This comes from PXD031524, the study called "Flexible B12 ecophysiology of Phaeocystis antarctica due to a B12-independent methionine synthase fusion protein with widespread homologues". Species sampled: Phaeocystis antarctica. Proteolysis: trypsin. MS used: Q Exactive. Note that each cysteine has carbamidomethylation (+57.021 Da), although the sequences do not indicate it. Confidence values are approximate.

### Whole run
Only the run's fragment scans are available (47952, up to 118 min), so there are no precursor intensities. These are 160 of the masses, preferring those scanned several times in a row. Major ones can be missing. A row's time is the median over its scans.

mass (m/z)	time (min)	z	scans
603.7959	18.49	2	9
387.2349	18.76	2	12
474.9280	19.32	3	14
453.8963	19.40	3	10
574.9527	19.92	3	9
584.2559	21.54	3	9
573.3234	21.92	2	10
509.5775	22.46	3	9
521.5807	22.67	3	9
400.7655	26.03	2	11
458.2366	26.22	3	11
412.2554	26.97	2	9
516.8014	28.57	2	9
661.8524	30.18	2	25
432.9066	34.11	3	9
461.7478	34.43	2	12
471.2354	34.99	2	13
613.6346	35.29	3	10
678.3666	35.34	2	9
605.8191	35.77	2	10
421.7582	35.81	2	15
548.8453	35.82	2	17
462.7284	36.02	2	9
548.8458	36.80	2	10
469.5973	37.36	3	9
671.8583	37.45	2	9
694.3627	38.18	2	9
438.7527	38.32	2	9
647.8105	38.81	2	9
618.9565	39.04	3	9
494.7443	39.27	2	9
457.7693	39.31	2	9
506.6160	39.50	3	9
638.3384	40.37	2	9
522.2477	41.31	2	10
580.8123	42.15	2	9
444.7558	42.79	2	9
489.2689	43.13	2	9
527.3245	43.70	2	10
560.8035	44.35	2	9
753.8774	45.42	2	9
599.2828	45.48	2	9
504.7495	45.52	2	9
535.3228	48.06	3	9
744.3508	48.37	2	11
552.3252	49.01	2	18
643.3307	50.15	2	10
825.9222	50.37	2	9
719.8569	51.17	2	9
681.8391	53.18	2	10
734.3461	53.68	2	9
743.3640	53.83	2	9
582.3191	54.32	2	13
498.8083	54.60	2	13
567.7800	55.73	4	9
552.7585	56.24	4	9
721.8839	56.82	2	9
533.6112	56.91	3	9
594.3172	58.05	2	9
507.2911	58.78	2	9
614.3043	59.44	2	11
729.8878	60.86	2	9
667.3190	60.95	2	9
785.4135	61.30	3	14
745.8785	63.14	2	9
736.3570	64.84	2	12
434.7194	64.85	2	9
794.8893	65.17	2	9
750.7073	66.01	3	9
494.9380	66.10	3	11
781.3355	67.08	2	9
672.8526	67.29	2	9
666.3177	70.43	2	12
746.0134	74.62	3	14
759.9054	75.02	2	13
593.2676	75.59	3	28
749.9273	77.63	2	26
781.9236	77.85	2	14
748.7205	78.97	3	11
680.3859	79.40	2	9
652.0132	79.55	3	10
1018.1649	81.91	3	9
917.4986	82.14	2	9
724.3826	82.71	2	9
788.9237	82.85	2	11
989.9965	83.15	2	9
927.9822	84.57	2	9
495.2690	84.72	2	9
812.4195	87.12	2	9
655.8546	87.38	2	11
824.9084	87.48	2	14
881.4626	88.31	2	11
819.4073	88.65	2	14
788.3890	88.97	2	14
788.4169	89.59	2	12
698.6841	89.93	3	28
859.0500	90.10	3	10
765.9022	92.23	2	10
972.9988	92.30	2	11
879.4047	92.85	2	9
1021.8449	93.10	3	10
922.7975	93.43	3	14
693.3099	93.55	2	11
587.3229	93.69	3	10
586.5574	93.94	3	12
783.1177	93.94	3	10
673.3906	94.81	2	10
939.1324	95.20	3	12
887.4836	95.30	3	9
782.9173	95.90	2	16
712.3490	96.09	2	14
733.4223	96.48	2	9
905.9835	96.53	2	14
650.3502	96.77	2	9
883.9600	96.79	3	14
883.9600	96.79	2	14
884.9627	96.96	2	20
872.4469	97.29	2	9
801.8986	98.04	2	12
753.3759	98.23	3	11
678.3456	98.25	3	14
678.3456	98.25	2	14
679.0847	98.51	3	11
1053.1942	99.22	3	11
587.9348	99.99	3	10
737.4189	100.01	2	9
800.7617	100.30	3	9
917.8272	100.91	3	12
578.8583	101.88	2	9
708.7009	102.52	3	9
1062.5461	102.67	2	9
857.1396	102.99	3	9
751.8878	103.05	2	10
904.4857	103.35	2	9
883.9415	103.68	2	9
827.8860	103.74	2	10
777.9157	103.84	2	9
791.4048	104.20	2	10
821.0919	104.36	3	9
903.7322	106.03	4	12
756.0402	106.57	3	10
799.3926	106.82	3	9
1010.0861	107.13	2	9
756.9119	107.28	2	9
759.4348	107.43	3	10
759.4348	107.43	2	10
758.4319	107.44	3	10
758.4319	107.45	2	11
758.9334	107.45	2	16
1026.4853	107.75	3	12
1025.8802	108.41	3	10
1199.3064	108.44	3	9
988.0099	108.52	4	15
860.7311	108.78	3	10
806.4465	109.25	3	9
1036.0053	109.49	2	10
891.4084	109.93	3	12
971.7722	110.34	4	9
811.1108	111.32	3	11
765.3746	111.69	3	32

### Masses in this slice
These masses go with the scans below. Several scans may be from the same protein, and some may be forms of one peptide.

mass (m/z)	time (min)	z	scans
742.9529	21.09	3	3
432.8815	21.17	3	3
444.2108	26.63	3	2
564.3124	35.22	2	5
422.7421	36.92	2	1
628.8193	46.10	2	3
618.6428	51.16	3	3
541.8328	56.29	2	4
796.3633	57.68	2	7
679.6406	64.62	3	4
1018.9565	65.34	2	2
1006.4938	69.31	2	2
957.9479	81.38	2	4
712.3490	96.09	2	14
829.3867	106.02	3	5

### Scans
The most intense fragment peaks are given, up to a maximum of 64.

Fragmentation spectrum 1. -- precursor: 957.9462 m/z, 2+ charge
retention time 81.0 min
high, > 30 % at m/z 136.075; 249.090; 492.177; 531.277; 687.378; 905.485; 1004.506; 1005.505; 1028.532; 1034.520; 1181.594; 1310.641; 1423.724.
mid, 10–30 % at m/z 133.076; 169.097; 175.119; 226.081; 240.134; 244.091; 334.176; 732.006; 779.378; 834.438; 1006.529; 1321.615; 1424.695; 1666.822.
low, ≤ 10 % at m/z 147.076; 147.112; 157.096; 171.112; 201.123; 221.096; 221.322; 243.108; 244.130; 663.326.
Suggested sequence: M[+15.9949]TNEIEFEAFRPLSSQ
ID confidence: 0.99
Competing matches: nothing close
Peaks accounted for: y1 at 147.076, int. LS at 201.123, a2 at 221.096, int. NE-H2O at 226.081, int. NE at 244.091, b2 at 249.090, b4 at 492.177, y5 at 531.277, y6 at 687.378, y7 at 834.438, y8 at 905.485, y9 at 1034.520, y10 at 1181.594, y11 at 1310.641, y12 at 1423.724, y14 at 1666.822

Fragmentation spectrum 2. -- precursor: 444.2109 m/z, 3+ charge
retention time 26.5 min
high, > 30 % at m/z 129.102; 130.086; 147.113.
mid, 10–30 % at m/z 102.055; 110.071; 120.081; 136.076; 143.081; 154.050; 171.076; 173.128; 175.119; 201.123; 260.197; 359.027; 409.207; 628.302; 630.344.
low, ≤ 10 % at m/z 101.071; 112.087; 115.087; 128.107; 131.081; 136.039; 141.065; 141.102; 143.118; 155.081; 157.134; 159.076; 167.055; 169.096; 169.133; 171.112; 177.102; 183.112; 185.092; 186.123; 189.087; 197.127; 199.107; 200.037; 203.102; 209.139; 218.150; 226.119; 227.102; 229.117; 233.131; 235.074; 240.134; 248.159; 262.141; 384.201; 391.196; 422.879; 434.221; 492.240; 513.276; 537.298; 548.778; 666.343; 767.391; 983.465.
Suggested sequence: SM[+15.9949]LDTTEKFDK
ID confidence: 0.99
Competing matches: nothing close
Peaks accounted for: immonium E at 102.055, immonium F at 120.081, y1-H2O at 129.102, y1-NH3 at 130.086, y1 at 147.113, b2-CH4SO at 171.076, b2 at 235.074, y2 at 262.141, y6²⁺ at 384.201, y3-H2O at 391.196, y3 at 409.207, parent-CH4SO³⁺ at 422.879, y8²⁺ at 492.240, y4 at 537.298, y9²⁺ at 548.778, y5 at 666.343, y6 at 767.391, y8 at 983.465

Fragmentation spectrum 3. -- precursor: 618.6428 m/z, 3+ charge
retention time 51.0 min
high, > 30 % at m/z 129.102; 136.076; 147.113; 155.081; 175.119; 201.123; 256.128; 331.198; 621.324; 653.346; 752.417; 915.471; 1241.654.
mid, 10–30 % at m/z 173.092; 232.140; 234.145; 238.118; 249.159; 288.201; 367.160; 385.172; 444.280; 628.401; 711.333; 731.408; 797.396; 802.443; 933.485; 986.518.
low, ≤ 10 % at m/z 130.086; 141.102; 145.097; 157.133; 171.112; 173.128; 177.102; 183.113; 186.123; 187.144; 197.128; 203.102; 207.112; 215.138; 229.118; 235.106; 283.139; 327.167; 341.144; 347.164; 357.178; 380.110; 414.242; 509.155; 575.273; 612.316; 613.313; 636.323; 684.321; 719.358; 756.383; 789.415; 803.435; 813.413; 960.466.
Suggested sequence: DIPGTEPGTAYVNNHLR
ID confidence: 0.99
Competing matches: nothing close
Peaks accounted for: immonium Y at 136.076, int. TA-CO at 145.097, int. PG at 155.081, int. TA at 173.092, y1 at 175.119, a2 at 201.123, int. AY-CO at 207.112, b2 at 229.118, int. AY at 235.106, int. PGT-H2O at 238.118, int. PGT at 256.128, y2 at 288.201, int. PGTA at 327.167, int. PGTE at 385.172, y11-H2O²⁺ at 612.316, y11²⁺ at 621.324, y5-NH3 at 636.323, y5 at 653.346, y6 at 752.417, y15²⁺ at 813.413, y7 at 915.471, y8 at 986.518, y11 at 1241.654

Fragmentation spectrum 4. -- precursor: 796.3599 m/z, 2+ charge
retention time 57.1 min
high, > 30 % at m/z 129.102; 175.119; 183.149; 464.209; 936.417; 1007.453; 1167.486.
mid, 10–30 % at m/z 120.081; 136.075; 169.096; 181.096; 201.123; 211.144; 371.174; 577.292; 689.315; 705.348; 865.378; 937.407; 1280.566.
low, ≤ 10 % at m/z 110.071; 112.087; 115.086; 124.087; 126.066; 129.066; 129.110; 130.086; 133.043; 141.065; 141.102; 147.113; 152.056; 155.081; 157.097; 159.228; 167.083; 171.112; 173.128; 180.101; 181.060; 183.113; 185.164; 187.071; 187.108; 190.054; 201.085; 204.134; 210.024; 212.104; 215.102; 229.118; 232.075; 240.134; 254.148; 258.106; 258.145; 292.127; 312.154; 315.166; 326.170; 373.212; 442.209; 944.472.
Suggested sequence: VDPLCAACQISSDR
ID confidence: 0.90
Competing matches: nothing close
Peaks accounted for: immonium R-NH3 at 112.087, immonium C(cam) at 133.043, int. IS-CO at 173.128, y1 at 175.119, int. IS-H2O at 183.113, int. PL-CO at 183.149, a2 at 187.108, int. IS at 201.123, int. PL at 211.144, b2 at 215.102, int. CA at 232.075, b3 at 312.154, int. DPL at 326.170, int. PLC at 371.174, int. PLCA at 442.209, y4 at 464.209, y5 at 577.292, y12²⁺ at 689.315, y6 at 705.348, y7 at 865.378, y8 at 936.417, y9 at 1007.453, y10 at 1167.486, y11 at 1280.566

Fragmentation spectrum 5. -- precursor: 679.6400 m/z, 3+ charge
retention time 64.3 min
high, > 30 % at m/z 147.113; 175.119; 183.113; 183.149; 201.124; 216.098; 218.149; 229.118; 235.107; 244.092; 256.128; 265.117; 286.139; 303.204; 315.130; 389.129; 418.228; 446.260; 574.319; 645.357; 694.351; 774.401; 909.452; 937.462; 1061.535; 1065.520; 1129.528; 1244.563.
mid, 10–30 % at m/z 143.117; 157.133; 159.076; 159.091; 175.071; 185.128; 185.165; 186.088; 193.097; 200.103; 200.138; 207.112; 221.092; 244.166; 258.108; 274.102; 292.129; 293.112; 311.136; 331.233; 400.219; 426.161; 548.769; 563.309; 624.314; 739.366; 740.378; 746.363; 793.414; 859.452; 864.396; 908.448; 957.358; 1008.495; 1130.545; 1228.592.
Suggested sequence: SSVTGDDFYGAYEAQDIAK
ID confidence: 0.99
Competing matches: nothing close
Peaks accounted for: y1 at 147.113, b2 at 175.071, y2-H2O at 200.138, y2-NH3 at 201.124, y2 at 218.149, b3-H2O at 256.128, int. TGD at 274.102, int. YGA at 292.129, int. AQD at 315.130, y3 at 331.233, int. TGDD at 389.129, y4 at 446.260, y5 at 574.319, y6 at 645.357, y7 at 774.401, y8 at 937.462, y9 at 1008.495, y10 at 1065.520, y11 at 1228.592

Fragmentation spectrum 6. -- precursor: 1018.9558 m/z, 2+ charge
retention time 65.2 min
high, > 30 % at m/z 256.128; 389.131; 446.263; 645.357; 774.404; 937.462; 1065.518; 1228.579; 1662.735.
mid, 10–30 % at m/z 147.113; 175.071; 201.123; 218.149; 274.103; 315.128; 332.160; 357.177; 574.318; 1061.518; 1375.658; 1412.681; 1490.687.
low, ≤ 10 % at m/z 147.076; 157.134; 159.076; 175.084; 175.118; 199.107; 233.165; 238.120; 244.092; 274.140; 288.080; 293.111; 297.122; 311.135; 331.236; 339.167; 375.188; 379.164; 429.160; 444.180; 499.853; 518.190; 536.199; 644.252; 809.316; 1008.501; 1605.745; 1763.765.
The same neutral mass as scan 5, in a different charge state. Recurring here: scan 5's y4, y5, y6, y7, y8, y9, y10 and y11.
Suggested sequence: SSVTGDDFYGAYEAQDIAK
ID confidence: 0.99
Competing matches: nothing close
Peaks accounted for: a2 at 147.076, y1 at 147.113, int. TG at 159.076, b2 at 175.071, y2-NH3 at 201.123, y2 at 218.149, int. QD at 244.092, b3-H2O at 256.128, int. TGD at 274.103, b3 at 274.140, int. AQD at 315.128, y3 at 331.236, b4-H2O at 357.177, b4 at 375.188, int. TGDD at 389.131, y4 at 446.263, y5 at 574.318, b7-H2O at 644.252, y6 at 645.357, y7 at 774.404, b8 at 809.316, y8 at 937.462, y9 at 1008.501, y10 at 1065.518, y11 at 1228.579, y12 at 1375.658, y13 at 1490.687, y15 at 1662.735, y16 at 1763.765

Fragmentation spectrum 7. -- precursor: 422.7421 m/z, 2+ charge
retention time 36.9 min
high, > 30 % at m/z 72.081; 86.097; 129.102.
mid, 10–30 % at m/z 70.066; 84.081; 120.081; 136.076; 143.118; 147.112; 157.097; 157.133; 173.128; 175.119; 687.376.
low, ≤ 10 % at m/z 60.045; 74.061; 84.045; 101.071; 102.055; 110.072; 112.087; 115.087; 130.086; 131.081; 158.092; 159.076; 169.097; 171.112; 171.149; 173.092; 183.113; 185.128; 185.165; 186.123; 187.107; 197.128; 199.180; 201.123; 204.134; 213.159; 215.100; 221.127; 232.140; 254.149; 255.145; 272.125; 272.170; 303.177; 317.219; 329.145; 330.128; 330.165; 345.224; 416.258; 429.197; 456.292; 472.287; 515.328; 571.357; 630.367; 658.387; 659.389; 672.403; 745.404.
Suggested sequence: VDVDVIGK
ID confidence: 0.99
Competing matches: nothing close
Peaks accounted for: immonium V at 72.081, immonium K-NH3 at 84.081, immonium L/I at 86.097, y1-H2O at 129.102, y1-NH3 at 130.086, y1 at 147.112, y2-H2O at 186.123, a2 at 187.107, y2 at 204.134, b2 at 215.100, y3 at 317.219, int. DVD at 330.128, b4 at 429.197, y7 at 745.404
Looks chimeric with: GVGDVLAGR [z=2] - b2 at 157.097, y1 at 175.119, y2 at 232.140, y3 at 303.177, b4 at 329.145, y4 at 416.258, y5 at 515.328, y7 at 687.376

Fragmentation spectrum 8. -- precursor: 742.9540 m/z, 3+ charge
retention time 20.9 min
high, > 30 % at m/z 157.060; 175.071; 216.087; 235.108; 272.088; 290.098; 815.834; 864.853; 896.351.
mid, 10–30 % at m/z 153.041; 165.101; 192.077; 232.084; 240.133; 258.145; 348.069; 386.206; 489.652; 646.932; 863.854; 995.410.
Suggested sequence: SSDFCM[+15.9949]DDTEKEDTM[+15.9949]QQK
ID confidence: 0.60
Competing matches: something unlisted (0.40)
Peaks accounted for: b2-H2O at 157.060, b2 at 175.071, y2-NH3 at 258.145, b3-H2O at 272.088, b3 at 290.098, y3-NH3 at 386.206, y13²⁺ at 815.834

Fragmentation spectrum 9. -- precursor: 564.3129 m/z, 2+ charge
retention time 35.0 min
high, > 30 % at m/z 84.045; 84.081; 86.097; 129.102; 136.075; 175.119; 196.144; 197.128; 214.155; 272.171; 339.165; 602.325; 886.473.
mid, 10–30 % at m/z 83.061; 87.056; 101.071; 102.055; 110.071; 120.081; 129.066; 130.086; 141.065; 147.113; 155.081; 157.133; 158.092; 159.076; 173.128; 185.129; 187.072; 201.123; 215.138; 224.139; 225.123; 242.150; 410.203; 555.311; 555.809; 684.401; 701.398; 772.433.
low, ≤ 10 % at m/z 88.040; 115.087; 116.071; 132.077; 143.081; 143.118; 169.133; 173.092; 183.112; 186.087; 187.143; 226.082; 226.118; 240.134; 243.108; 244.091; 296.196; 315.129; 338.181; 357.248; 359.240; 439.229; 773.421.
Suggested sequence: QLNAVNEAIR
ID confidence: 0.99
Competing matches: nothing close
Peaks accounted for: immonium E-H2O at 84.045, immonium L/I at 86.097, immonium N at 87.056, a1 at 101.071, immonium E at 102.055, int. AI-CO at 157.133, y1-NH3 at 158.092, y1 at 175.119, int. AI at 185.129, int. NA at 186.087, a2 at 214.155, b2-H2O at 224.139, b2-NH3 at 225.123, int. NE-H2O at 226.082, b2 at 242.150, int. NE at 244.091, int. NEA at 315.129, b3-H2O at 338.181, b3-NH3 at 339.165, y3 at 359.240, b4-NH3 at 410.203, parent-H2O²⁺ at 555.311, parent-H2O²⁺ iso1 at 555.809, y5 at 602.325, y6 at 701.398, y7 at 772.433, y8 at 886.473

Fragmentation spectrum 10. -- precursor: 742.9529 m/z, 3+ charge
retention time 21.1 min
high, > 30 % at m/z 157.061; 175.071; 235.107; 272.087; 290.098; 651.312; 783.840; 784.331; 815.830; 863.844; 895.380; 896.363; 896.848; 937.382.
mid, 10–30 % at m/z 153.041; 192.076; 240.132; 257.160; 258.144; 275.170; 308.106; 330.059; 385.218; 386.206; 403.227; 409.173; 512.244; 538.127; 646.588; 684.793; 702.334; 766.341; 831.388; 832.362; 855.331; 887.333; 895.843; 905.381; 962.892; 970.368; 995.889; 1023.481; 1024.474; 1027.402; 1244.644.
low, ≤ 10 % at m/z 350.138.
Suggested sequence: SSDFCM[+15.9949]DDTEKEDTM[+15.9949]QQK
ID confidence: 0.99
Competing matches: nothing close
Peaks accounted for: b2-H2O at 157.061, b2 at 175.071, y2-H2O at 257.160, y2-NH3 at 258.144, b3-H2O at 272.087, y2 at 275.170, b3 at 290.098, int. FC at 308.106, y3-H2O at 385.218, y3-NH3 at 386.206, y3 at 403.227, y8²⁺ at 512.244, int. CM[+15.9949]DD at 538.127, y15³⁺ at 646.588, y5 at 651.312, y11²⁺ at 684.793, y6 at 766.341, y13²⁺ at 815.830, y7-CH4SO at 831.388, y14-CH4SO²⁺ at 863.844, y14-NH3²⁺ at 887.333, y7 at 895.380, y14²⁺ at 895.843, y8 at 1023.481

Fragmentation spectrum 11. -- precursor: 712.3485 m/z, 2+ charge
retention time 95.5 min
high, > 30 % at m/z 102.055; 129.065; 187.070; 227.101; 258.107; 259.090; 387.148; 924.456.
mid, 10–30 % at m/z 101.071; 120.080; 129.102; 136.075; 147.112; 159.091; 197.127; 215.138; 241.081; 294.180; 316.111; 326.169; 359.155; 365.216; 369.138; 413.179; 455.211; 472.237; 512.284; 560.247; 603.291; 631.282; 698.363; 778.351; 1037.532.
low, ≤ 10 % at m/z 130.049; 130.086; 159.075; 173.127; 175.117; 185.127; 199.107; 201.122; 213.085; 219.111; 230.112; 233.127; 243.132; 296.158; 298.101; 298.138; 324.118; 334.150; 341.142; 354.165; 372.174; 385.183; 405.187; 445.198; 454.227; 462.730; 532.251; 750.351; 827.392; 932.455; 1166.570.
Suggested sequence: AGEEIPEWFAFK
ID confidence: 0.99
Competing matches: nothing close
Peaks accounted for: a2 at 101.071, immonium E at 102.055, immonium F at 120.080, b2 at 129.065, y1-H2O at 129.102, y1-NH3 at 130.086, y1 at 147.112, int. GE-CO at 159.075, immonium W at 159.091, int. GE at 187.070, int. PE-CO at 199.107, int. EI-CO at 215.138, int. FA at 219.111, int. PE at 227.101, a3 at 230.112, int. EE-H2O at 241.081, int. EI at 243.132, b3 at 258.107, int. EE at 259.090, y2 at 294.180, int. GEE-H2O at 298.101, int. GEE at 316.111, int. WF at 334.150, int. EEI-H2O at 354.165, a4 at 359.155, y3 at 365.216, b4-H2O at 369.138, int. EEI at 372.174, b4 at 387.148, int. WFA at 405.187, int. PEW at 413.179, y7²⁺ at 462.730, y4 at 512.284, int. PEWF at 560.247, int. PEWFA at 631.282, y5 at 698.363, int. PEWFAF at 778.351, y7 at 924.456, y8 at 1037.532

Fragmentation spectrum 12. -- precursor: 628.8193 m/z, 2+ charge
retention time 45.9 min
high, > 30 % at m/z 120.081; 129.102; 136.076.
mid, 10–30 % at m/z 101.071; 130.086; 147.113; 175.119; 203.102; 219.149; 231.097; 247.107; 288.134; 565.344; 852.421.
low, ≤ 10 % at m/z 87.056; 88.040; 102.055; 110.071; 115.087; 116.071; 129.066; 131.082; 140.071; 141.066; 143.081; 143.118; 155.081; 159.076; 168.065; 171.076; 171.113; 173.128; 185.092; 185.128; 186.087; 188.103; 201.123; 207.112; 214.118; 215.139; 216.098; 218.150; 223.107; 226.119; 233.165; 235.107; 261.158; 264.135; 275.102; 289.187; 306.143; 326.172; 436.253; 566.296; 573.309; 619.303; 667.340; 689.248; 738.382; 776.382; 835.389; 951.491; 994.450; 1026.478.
Suggested sequence: ASFVNATTNGFK
ID confidence: 0.99
Competing matches: nothing close
Peaks accounted for: immonium N at 87.056, immonium F at 120.081, y1-H2O at 129.102, y1-NH3 at 130.086, a2 at 131.082, b2-H2O at 141.066, y1 at 147.113, b2 at 159.076, b3-H2O at 288.134, b3 at 306.143, y5 at 566.296, y6 at 667.340, y7 at 738.382, y8-NH3 at 835.389, y8 at 852.421, y9 at 951.491

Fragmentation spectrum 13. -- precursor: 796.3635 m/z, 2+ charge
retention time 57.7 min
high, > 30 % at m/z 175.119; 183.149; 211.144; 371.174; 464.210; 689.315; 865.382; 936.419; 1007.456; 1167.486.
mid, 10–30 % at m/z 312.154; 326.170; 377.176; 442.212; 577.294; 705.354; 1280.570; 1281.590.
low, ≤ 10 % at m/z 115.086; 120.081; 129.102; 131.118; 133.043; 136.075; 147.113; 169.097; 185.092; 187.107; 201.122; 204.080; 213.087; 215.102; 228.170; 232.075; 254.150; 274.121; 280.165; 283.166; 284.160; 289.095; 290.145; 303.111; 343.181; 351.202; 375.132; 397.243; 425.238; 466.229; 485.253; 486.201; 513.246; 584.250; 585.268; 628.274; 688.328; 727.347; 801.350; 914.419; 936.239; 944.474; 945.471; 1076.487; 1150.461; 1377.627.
Same precursor as scan 4. Shared peaks include scan 4's y5, y6, y7, y8, y9, y10, y11 and y12²⁺.
Suggested sequence: VDPLCAACQISSDR
ID confidence: 0.99
Competing matches: nothing close
Peaks accounted for: immonium C(cam) at 133.043, y1 at 175.119, int. PL-CO at 183.149, int. DP-CO at 185.092, a2 at 187.107, int. IS at 201.122, int. CA-CO at 204.080, int. PL at 211.144, int. DP at 213.087, b2 at 215.102, int. CA at 232.075, int. LC at 274.121, a3 at 284.160, int. CQ at 289.095, y2 at 290.145, int. CAA at 303.111, b3 at 312.154, int. DPL at 326.170, int. PLC at 371.174, y3 at 377.176, a4 at 397.243, b4 at 425.238, int. PLCA at 442.212, y4 at 464.210, int. DPLC at 486.201, int. PLCAA at 513.246, y5 at 577.294, y10²⁺ at 584.250, b5 at 585.268, y6-NH3 at 688.328, y12²⁺ at 689.315, y6 at 705.354, b7 at 727.347, y7 at 865.382, y8 at 936.419, y9 at 1007.456, y10-NH3 at 1150.461, y10 at 1167.486, y11 at 1280.570, y12 at 1377.627

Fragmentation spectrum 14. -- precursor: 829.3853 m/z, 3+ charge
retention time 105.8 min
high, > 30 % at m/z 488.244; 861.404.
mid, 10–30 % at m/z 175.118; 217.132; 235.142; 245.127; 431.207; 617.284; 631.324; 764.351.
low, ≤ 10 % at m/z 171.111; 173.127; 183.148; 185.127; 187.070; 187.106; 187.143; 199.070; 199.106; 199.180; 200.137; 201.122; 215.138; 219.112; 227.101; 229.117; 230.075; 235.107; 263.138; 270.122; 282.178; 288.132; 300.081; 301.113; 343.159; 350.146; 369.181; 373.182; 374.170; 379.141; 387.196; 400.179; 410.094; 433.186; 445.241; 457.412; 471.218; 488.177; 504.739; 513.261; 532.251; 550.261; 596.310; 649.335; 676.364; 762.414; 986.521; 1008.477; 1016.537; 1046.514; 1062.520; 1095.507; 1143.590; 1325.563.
Suggested sequence: VYWTVINDAVDDSFPFEPTDR
ID confidence: 0.99
Competing matches: nothing close
Peaks accounted for: int. AV at 171.111, int. TV-CO at 173.127, y1 at 175.118, int. DA at 187.070, int. PT at 199.106, int. TV at 201.122, int. EP at 227.101, int. ND at 230.075, int. SF at 235.107, a2 at 235.142, b2-H2O at 245.127, b2 at 263.138, int. WT-H2O at 270.122, int. WT at 288.132, int. NDA at 301.113, int. IND at 343.159, int. YW at 350.146, y3-H2O at 373.182, y3-NH3 at 374.170, int. NDAV at 400.179, y7²⁺ at 431.207, y4-NH3 at 471.218, y4 at 488.244, y8²⁺ at 504.739, b4-H2O at 532.251, b4 at 550.261, y5 at 617.284, b5-H2O at 631.324, b5 at 649.335, b6 at 762.414, y6 at 764.351, y7 at 861.404, y8 at 1008.477, b9 at 1062.520, y9 at 1095.507, b10-H2O at 1143.590, y11 at 1325.563

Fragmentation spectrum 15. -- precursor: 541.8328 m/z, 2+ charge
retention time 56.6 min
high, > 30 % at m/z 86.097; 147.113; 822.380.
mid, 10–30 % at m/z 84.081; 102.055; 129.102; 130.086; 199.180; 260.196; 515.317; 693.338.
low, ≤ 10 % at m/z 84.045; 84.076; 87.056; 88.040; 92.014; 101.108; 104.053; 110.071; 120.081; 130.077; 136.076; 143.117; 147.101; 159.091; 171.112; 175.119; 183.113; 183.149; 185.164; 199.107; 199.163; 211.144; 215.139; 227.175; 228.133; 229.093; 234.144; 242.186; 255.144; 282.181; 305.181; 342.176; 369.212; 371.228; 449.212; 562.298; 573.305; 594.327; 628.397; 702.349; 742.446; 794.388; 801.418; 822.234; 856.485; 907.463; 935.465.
Suggested sequence: LLNNLPLASK
ID confidence: 0.99
Competing matches: nothing close
Peaks accounted for: immonium K-NH3 at 84.081, immonium L/I at 86.097, immonium N at 87.056, immonium K at 101.108, y1-H2O at 129.102, y1-NH3 at 130.086, y1 at 147.113, int. LP-CO at 183.149, a2 at 199.180, int. LP at 211.144, b2 at 227.175, int. LN at 228.133, int. NN at 229.093, y2 at 234.144, int. PLA at 282.181, y3 at 305.181, int. LNN at 342.176, int. PLAS at 369.212, y5 at 515.317, y6 at 628.397, y7 at 742.446, y8 at 856.485

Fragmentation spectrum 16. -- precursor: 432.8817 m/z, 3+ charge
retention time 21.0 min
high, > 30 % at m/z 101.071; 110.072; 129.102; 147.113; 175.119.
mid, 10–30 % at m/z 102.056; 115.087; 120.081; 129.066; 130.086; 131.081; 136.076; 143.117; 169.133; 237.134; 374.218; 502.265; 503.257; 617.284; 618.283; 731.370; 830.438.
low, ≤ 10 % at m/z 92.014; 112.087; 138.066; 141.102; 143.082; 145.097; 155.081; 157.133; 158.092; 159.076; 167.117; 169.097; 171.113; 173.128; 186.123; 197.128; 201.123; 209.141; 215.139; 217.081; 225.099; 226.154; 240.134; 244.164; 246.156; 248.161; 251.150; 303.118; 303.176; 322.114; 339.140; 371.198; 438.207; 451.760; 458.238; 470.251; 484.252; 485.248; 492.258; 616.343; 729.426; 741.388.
Suggested sequence: GANSHVLDEAQR
ID confidence: 0.99
Competing matches: nothing close
Peaks accounted for: a2 at 101.071, immonium E at 102.056, immonium H at 110.072, immonium R-NH3 at 112.087, b2 at 129.066, y1-NH3 at 158.092, y1 at 175.119, b3-H2O at 225.099, y2 at 303.176, int. NSH at 339.140, y3 at 374.218, int. NSHV at 438.207, y8²⁺ at 484.252, y4-H2O at 485.248, y4 at 503.257, y5 at 618.283, y6 at 731.370, y7 at 830.438

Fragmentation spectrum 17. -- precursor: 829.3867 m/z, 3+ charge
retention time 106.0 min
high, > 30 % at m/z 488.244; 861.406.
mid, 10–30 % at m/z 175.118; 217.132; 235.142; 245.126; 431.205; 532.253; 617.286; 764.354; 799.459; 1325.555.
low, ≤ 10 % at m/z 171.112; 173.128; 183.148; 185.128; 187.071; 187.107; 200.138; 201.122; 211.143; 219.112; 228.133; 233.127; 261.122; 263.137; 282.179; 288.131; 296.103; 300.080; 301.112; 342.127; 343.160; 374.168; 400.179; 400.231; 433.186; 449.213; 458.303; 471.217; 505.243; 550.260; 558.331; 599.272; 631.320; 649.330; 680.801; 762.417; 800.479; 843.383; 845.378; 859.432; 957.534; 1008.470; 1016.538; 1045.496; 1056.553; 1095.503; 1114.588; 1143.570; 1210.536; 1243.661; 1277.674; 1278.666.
Same precursor as scan 14 and at about the same time. The peaks in common include scan 14's y4, y5, y6, y7, y7²⁺, y8, y9 and y11.
Suggested sequence: VYWTVINDAVDDSFPFEPTDR
ID confidence: 0.99
Competing matches: nothing close
Peaks accounted for: int. AV at 171.112, int. TV-CO at 173.128, y1 at 175.118, int. DA at 187.071, int. IN-CO at 200.138, int. TV at 201.122, int. IN at 228.133, a2 at 235.142, b2-H2O at 245.126, b2 at 263.137, int. WT at 288.131, int. NDA at 301.112, int. IND at 343.160, y3-NH3 at 374.168, int. NDAV at 400.179, y7²⁺ at 431.205, b3 at 449.213, y4-NH3 at 471.217, y4 at 488.244, b4-H2O at 532.253, b4 at 550.260, y5-H2O at 599.272, y5 at 617.286, b5-H2O at 631.320, b5 at 649.330, b6 at 762.417, y6 at 764.354, y7-H2O at 843.383, b7-NH3 at 859.432, y7 at 861.406, y8 at 1008.470, b9-NH3 at 1045.496, y9 at 1095.503, b10-H2O at 1143.570, y10 at 1210.536, y11 at 1325.555

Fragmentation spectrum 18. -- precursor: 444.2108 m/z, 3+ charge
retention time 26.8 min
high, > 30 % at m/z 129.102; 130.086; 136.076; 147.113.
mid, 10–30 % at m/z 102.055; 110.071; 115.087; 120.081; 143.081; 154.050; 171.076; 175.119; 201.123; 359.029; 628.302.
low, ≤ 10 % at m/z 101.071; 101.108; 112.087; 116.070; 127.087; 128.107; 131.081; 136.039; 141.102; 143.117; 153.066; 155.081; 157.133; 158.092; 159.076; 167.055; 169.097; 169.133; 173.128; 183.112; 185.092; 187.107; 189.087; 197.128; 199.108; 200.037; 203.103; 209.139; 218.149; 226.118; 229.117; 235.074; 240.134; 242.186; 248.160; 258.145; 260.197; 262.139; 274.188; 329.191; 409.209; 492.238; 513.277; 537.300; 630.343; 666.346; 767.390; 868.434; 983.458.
The same precursor as scan 2 and at about the same time. Recurring here: that scan's y1, y2, y3, y4, y5, y6, y8 and y8²⁺.
Suggested sequence: SM[+15.9949]LDTTEKFDK
ID confidence: 0.99
Competing matches: nothing close
Peaks accounted for: immonium K at 101.108, immonium E at 102.055, immonium F at 120.081, y1-H2O at 129.102, y1-NH3 at 130.086, y1 at 147.113, b2-CH4SO at 171.076, b2 at 235.074, y2 at 262.139, y3 at 409.209, y8²⁺ at 492.238, y4 at 537.300, y5 at 666.346, y6 at 767.390, y7 at 868.434, y8 at 983.458

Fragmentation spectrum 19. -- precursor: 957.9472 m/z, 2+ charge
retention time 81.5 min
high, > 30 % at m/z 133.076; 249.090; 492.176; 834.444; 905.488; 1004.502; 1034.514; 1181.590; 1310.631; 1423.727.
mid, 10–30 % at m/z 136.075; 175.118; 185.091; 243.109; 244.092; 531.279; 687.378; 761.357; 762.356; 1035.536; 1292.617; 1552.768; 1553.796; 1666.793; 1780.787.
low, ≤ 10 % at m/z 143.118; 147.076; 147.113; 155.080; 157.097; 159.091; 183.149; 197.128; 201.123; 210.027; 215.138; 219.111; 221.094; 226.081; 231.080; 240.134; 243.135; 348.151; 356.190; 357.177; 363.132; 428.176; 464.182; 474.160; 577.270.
The same precursor as scan 1 and at about the same time. Shared peaks include scan 1's y6, y7, y8, y9, y10, y11, y12 and y14.
Suggested sequence: M[+15.9949]TNEIEFEAFRPLSSQ
ID confidence: 0.99
Competing matches: nothing close
Peaks accounted for: y1 at 147.076, b2-CH4SO at 185.091, int. LS at 201.123, int. EI-CO at 215.138, int. AF at 219.111, a2 at 221.094, int. NE-H2O at 226.081, b2-H2O at 231.080, int. EI at 243.135, int. NE at 244.092, b2 at 249.090, int. NEI at 357.177, b3 at 363.132, b4-CH4SO at 428.176, a4 at 464.182, b4-H2O at 474.160, b4 at 492.176, y5 at 531.279, y6 at 687.378, y7 at 834.444, y8 at 905.488, y9 at 1034.514, y10 at 1181.590, y11-H2O at 1292.617, y11 at 1310.631, y12 at 1423.727, y13 at 1552.768, y14 at 1666.793

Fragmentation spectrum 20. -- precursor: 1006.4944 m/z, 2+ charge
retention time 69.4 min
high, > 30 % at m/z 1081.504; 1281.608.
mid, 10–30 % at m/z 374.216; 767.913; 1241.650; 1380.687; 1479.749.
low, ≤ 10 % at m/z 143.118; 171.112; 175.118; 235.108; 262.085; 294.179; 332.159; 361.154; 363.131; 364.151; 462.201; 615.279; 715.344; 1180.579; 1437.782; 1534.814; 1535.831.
Suggested sequence: AVTNM[+15.9949]VVTVPAYFNDAQR
ID confidence: 0.90
Competing matches: nothing close
Peaks accounted for: a2 at 143.118, b2 at 171.112, y1 at 175.118, int. AY at 235.108, int. NM[+15.9949] at 262.085, int. PAY at 332.159, int. NM[+15.9949]V at 361.154, int. TNM[+15.9949] at 363.131, y3 at 374.216, int. VTNM[+15.9949] at 462.201, b6-NH3 at 615.279, y9 at 1081.504, y10 at 1180.579, y11 at 1281.608, y12 at 1380.687, y13 at 1479.749

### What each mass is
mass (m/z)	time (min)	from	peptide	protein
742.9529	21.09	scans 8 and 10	SSDFCM[+15.9949]DDTEKEDTM[+15.9949]QQK	Sugar phosphate transporter domain-containing protein (A0A7S0I4T5)
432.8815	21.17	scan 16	GANSHVLDEAQR	CCT-beta (A0A7S0NE50)
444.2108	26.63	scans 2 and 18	SM[+15.9949]LDTTEKFDK	Sugar phosphate transporter domain-containing protein (A0A7S0I4T5)
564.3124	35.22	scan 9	QLNAVNEAIR	Acetohydroxy-acid reductoisomerase (A0A7S0ERF5)
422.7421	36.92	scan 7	VDVDVIGK	Acetohydroxy-acid reductoisomerase (A0A7S0ERF5)
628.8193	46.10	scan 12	ASFVNATTNGFK	Acetohydroxy-acid reductoisomerase (A0A7S0ERF5)
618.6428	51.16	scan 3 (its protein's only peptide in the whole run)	DIPGTEPGTAYVNNHLR	Transmembrane 9 superfamily member (A0A7S0HB10) (rests on one peptide)
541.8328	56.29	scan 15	LLNNLPLASK	Uncharacterized protein (A0A7S0HXQ1)
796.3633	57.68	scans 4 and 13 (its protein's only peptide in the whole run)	VDPLCAACQISSDR	Uncharacterized protein (A0A6T7RTU1) (rests on one peptide)
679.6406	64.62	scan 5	SSVTGDDFYGAYEAQDIAK	Sulphate adenylyltransferase catalytic domain-containing protein (A0A7S0EPR6)
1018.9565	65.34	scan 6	SSVTGDDFYGAYEAQDIAK	Sulphate adenylyltransferase catalytic domain-containing protein (A0A7S0EPR6)
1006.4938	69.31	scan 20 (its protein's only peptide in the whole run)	AVTNM[+15.9949]VVTVPAYFNDAQR	Heat shock protein 70 (A0A7S0EH56) (rests on one peptide)
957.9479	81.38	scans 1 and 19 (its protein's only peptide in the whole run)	M[+15.9949]TNEIEFEAFRPLSSQ	Uncharacterized protein (A0A7S0I1G3) (rests on one peptide)
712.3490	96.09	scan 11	AGEEIPEWFAFK	Sulphate adenylyltransferase catalytic domain-containing protein (A0A7S0EPR6)
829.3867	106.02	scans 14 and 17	VYWTVINDAVDDSFPFEPTDR	Uncharacterized protein (A0A7S0HXQ1)

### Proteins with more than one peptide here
- Scans 2, 10 and 18: 2 peptides of Sugar phosphate transporter domain-containing protein (PANT1444_LOCUS20565, A0A7S0I4T5). These scans cover residues 77-87 and 116-133 of its 436 residues. Scan 8 may belong here too.
- Scans 5, 6 and 11: 2 peptides of Sulphate adenylyltransferase catalytic domain-containing protein (PANT1444_LOCUS11597, A0A7S0EPR6). These scans cover residues 102-120 and 171-182 of its 193 residues.
- Scans 7, 9 and 12: 3 peptides of Acetohydroxy-acid reductoisomerase (PANT1444_LOCUS11805, A0A7S0ERF5). These scans cover residues 79-90, 441-448 and 461-470 of its 496 residues.
- Scans 14, 15 and 17: 2 peptides of Uncharacterized protein (PANT1444_LOCUS17875, A0A7S0HXQ1). These scans cover residues 178-198 and 222-231 of its 374 residues.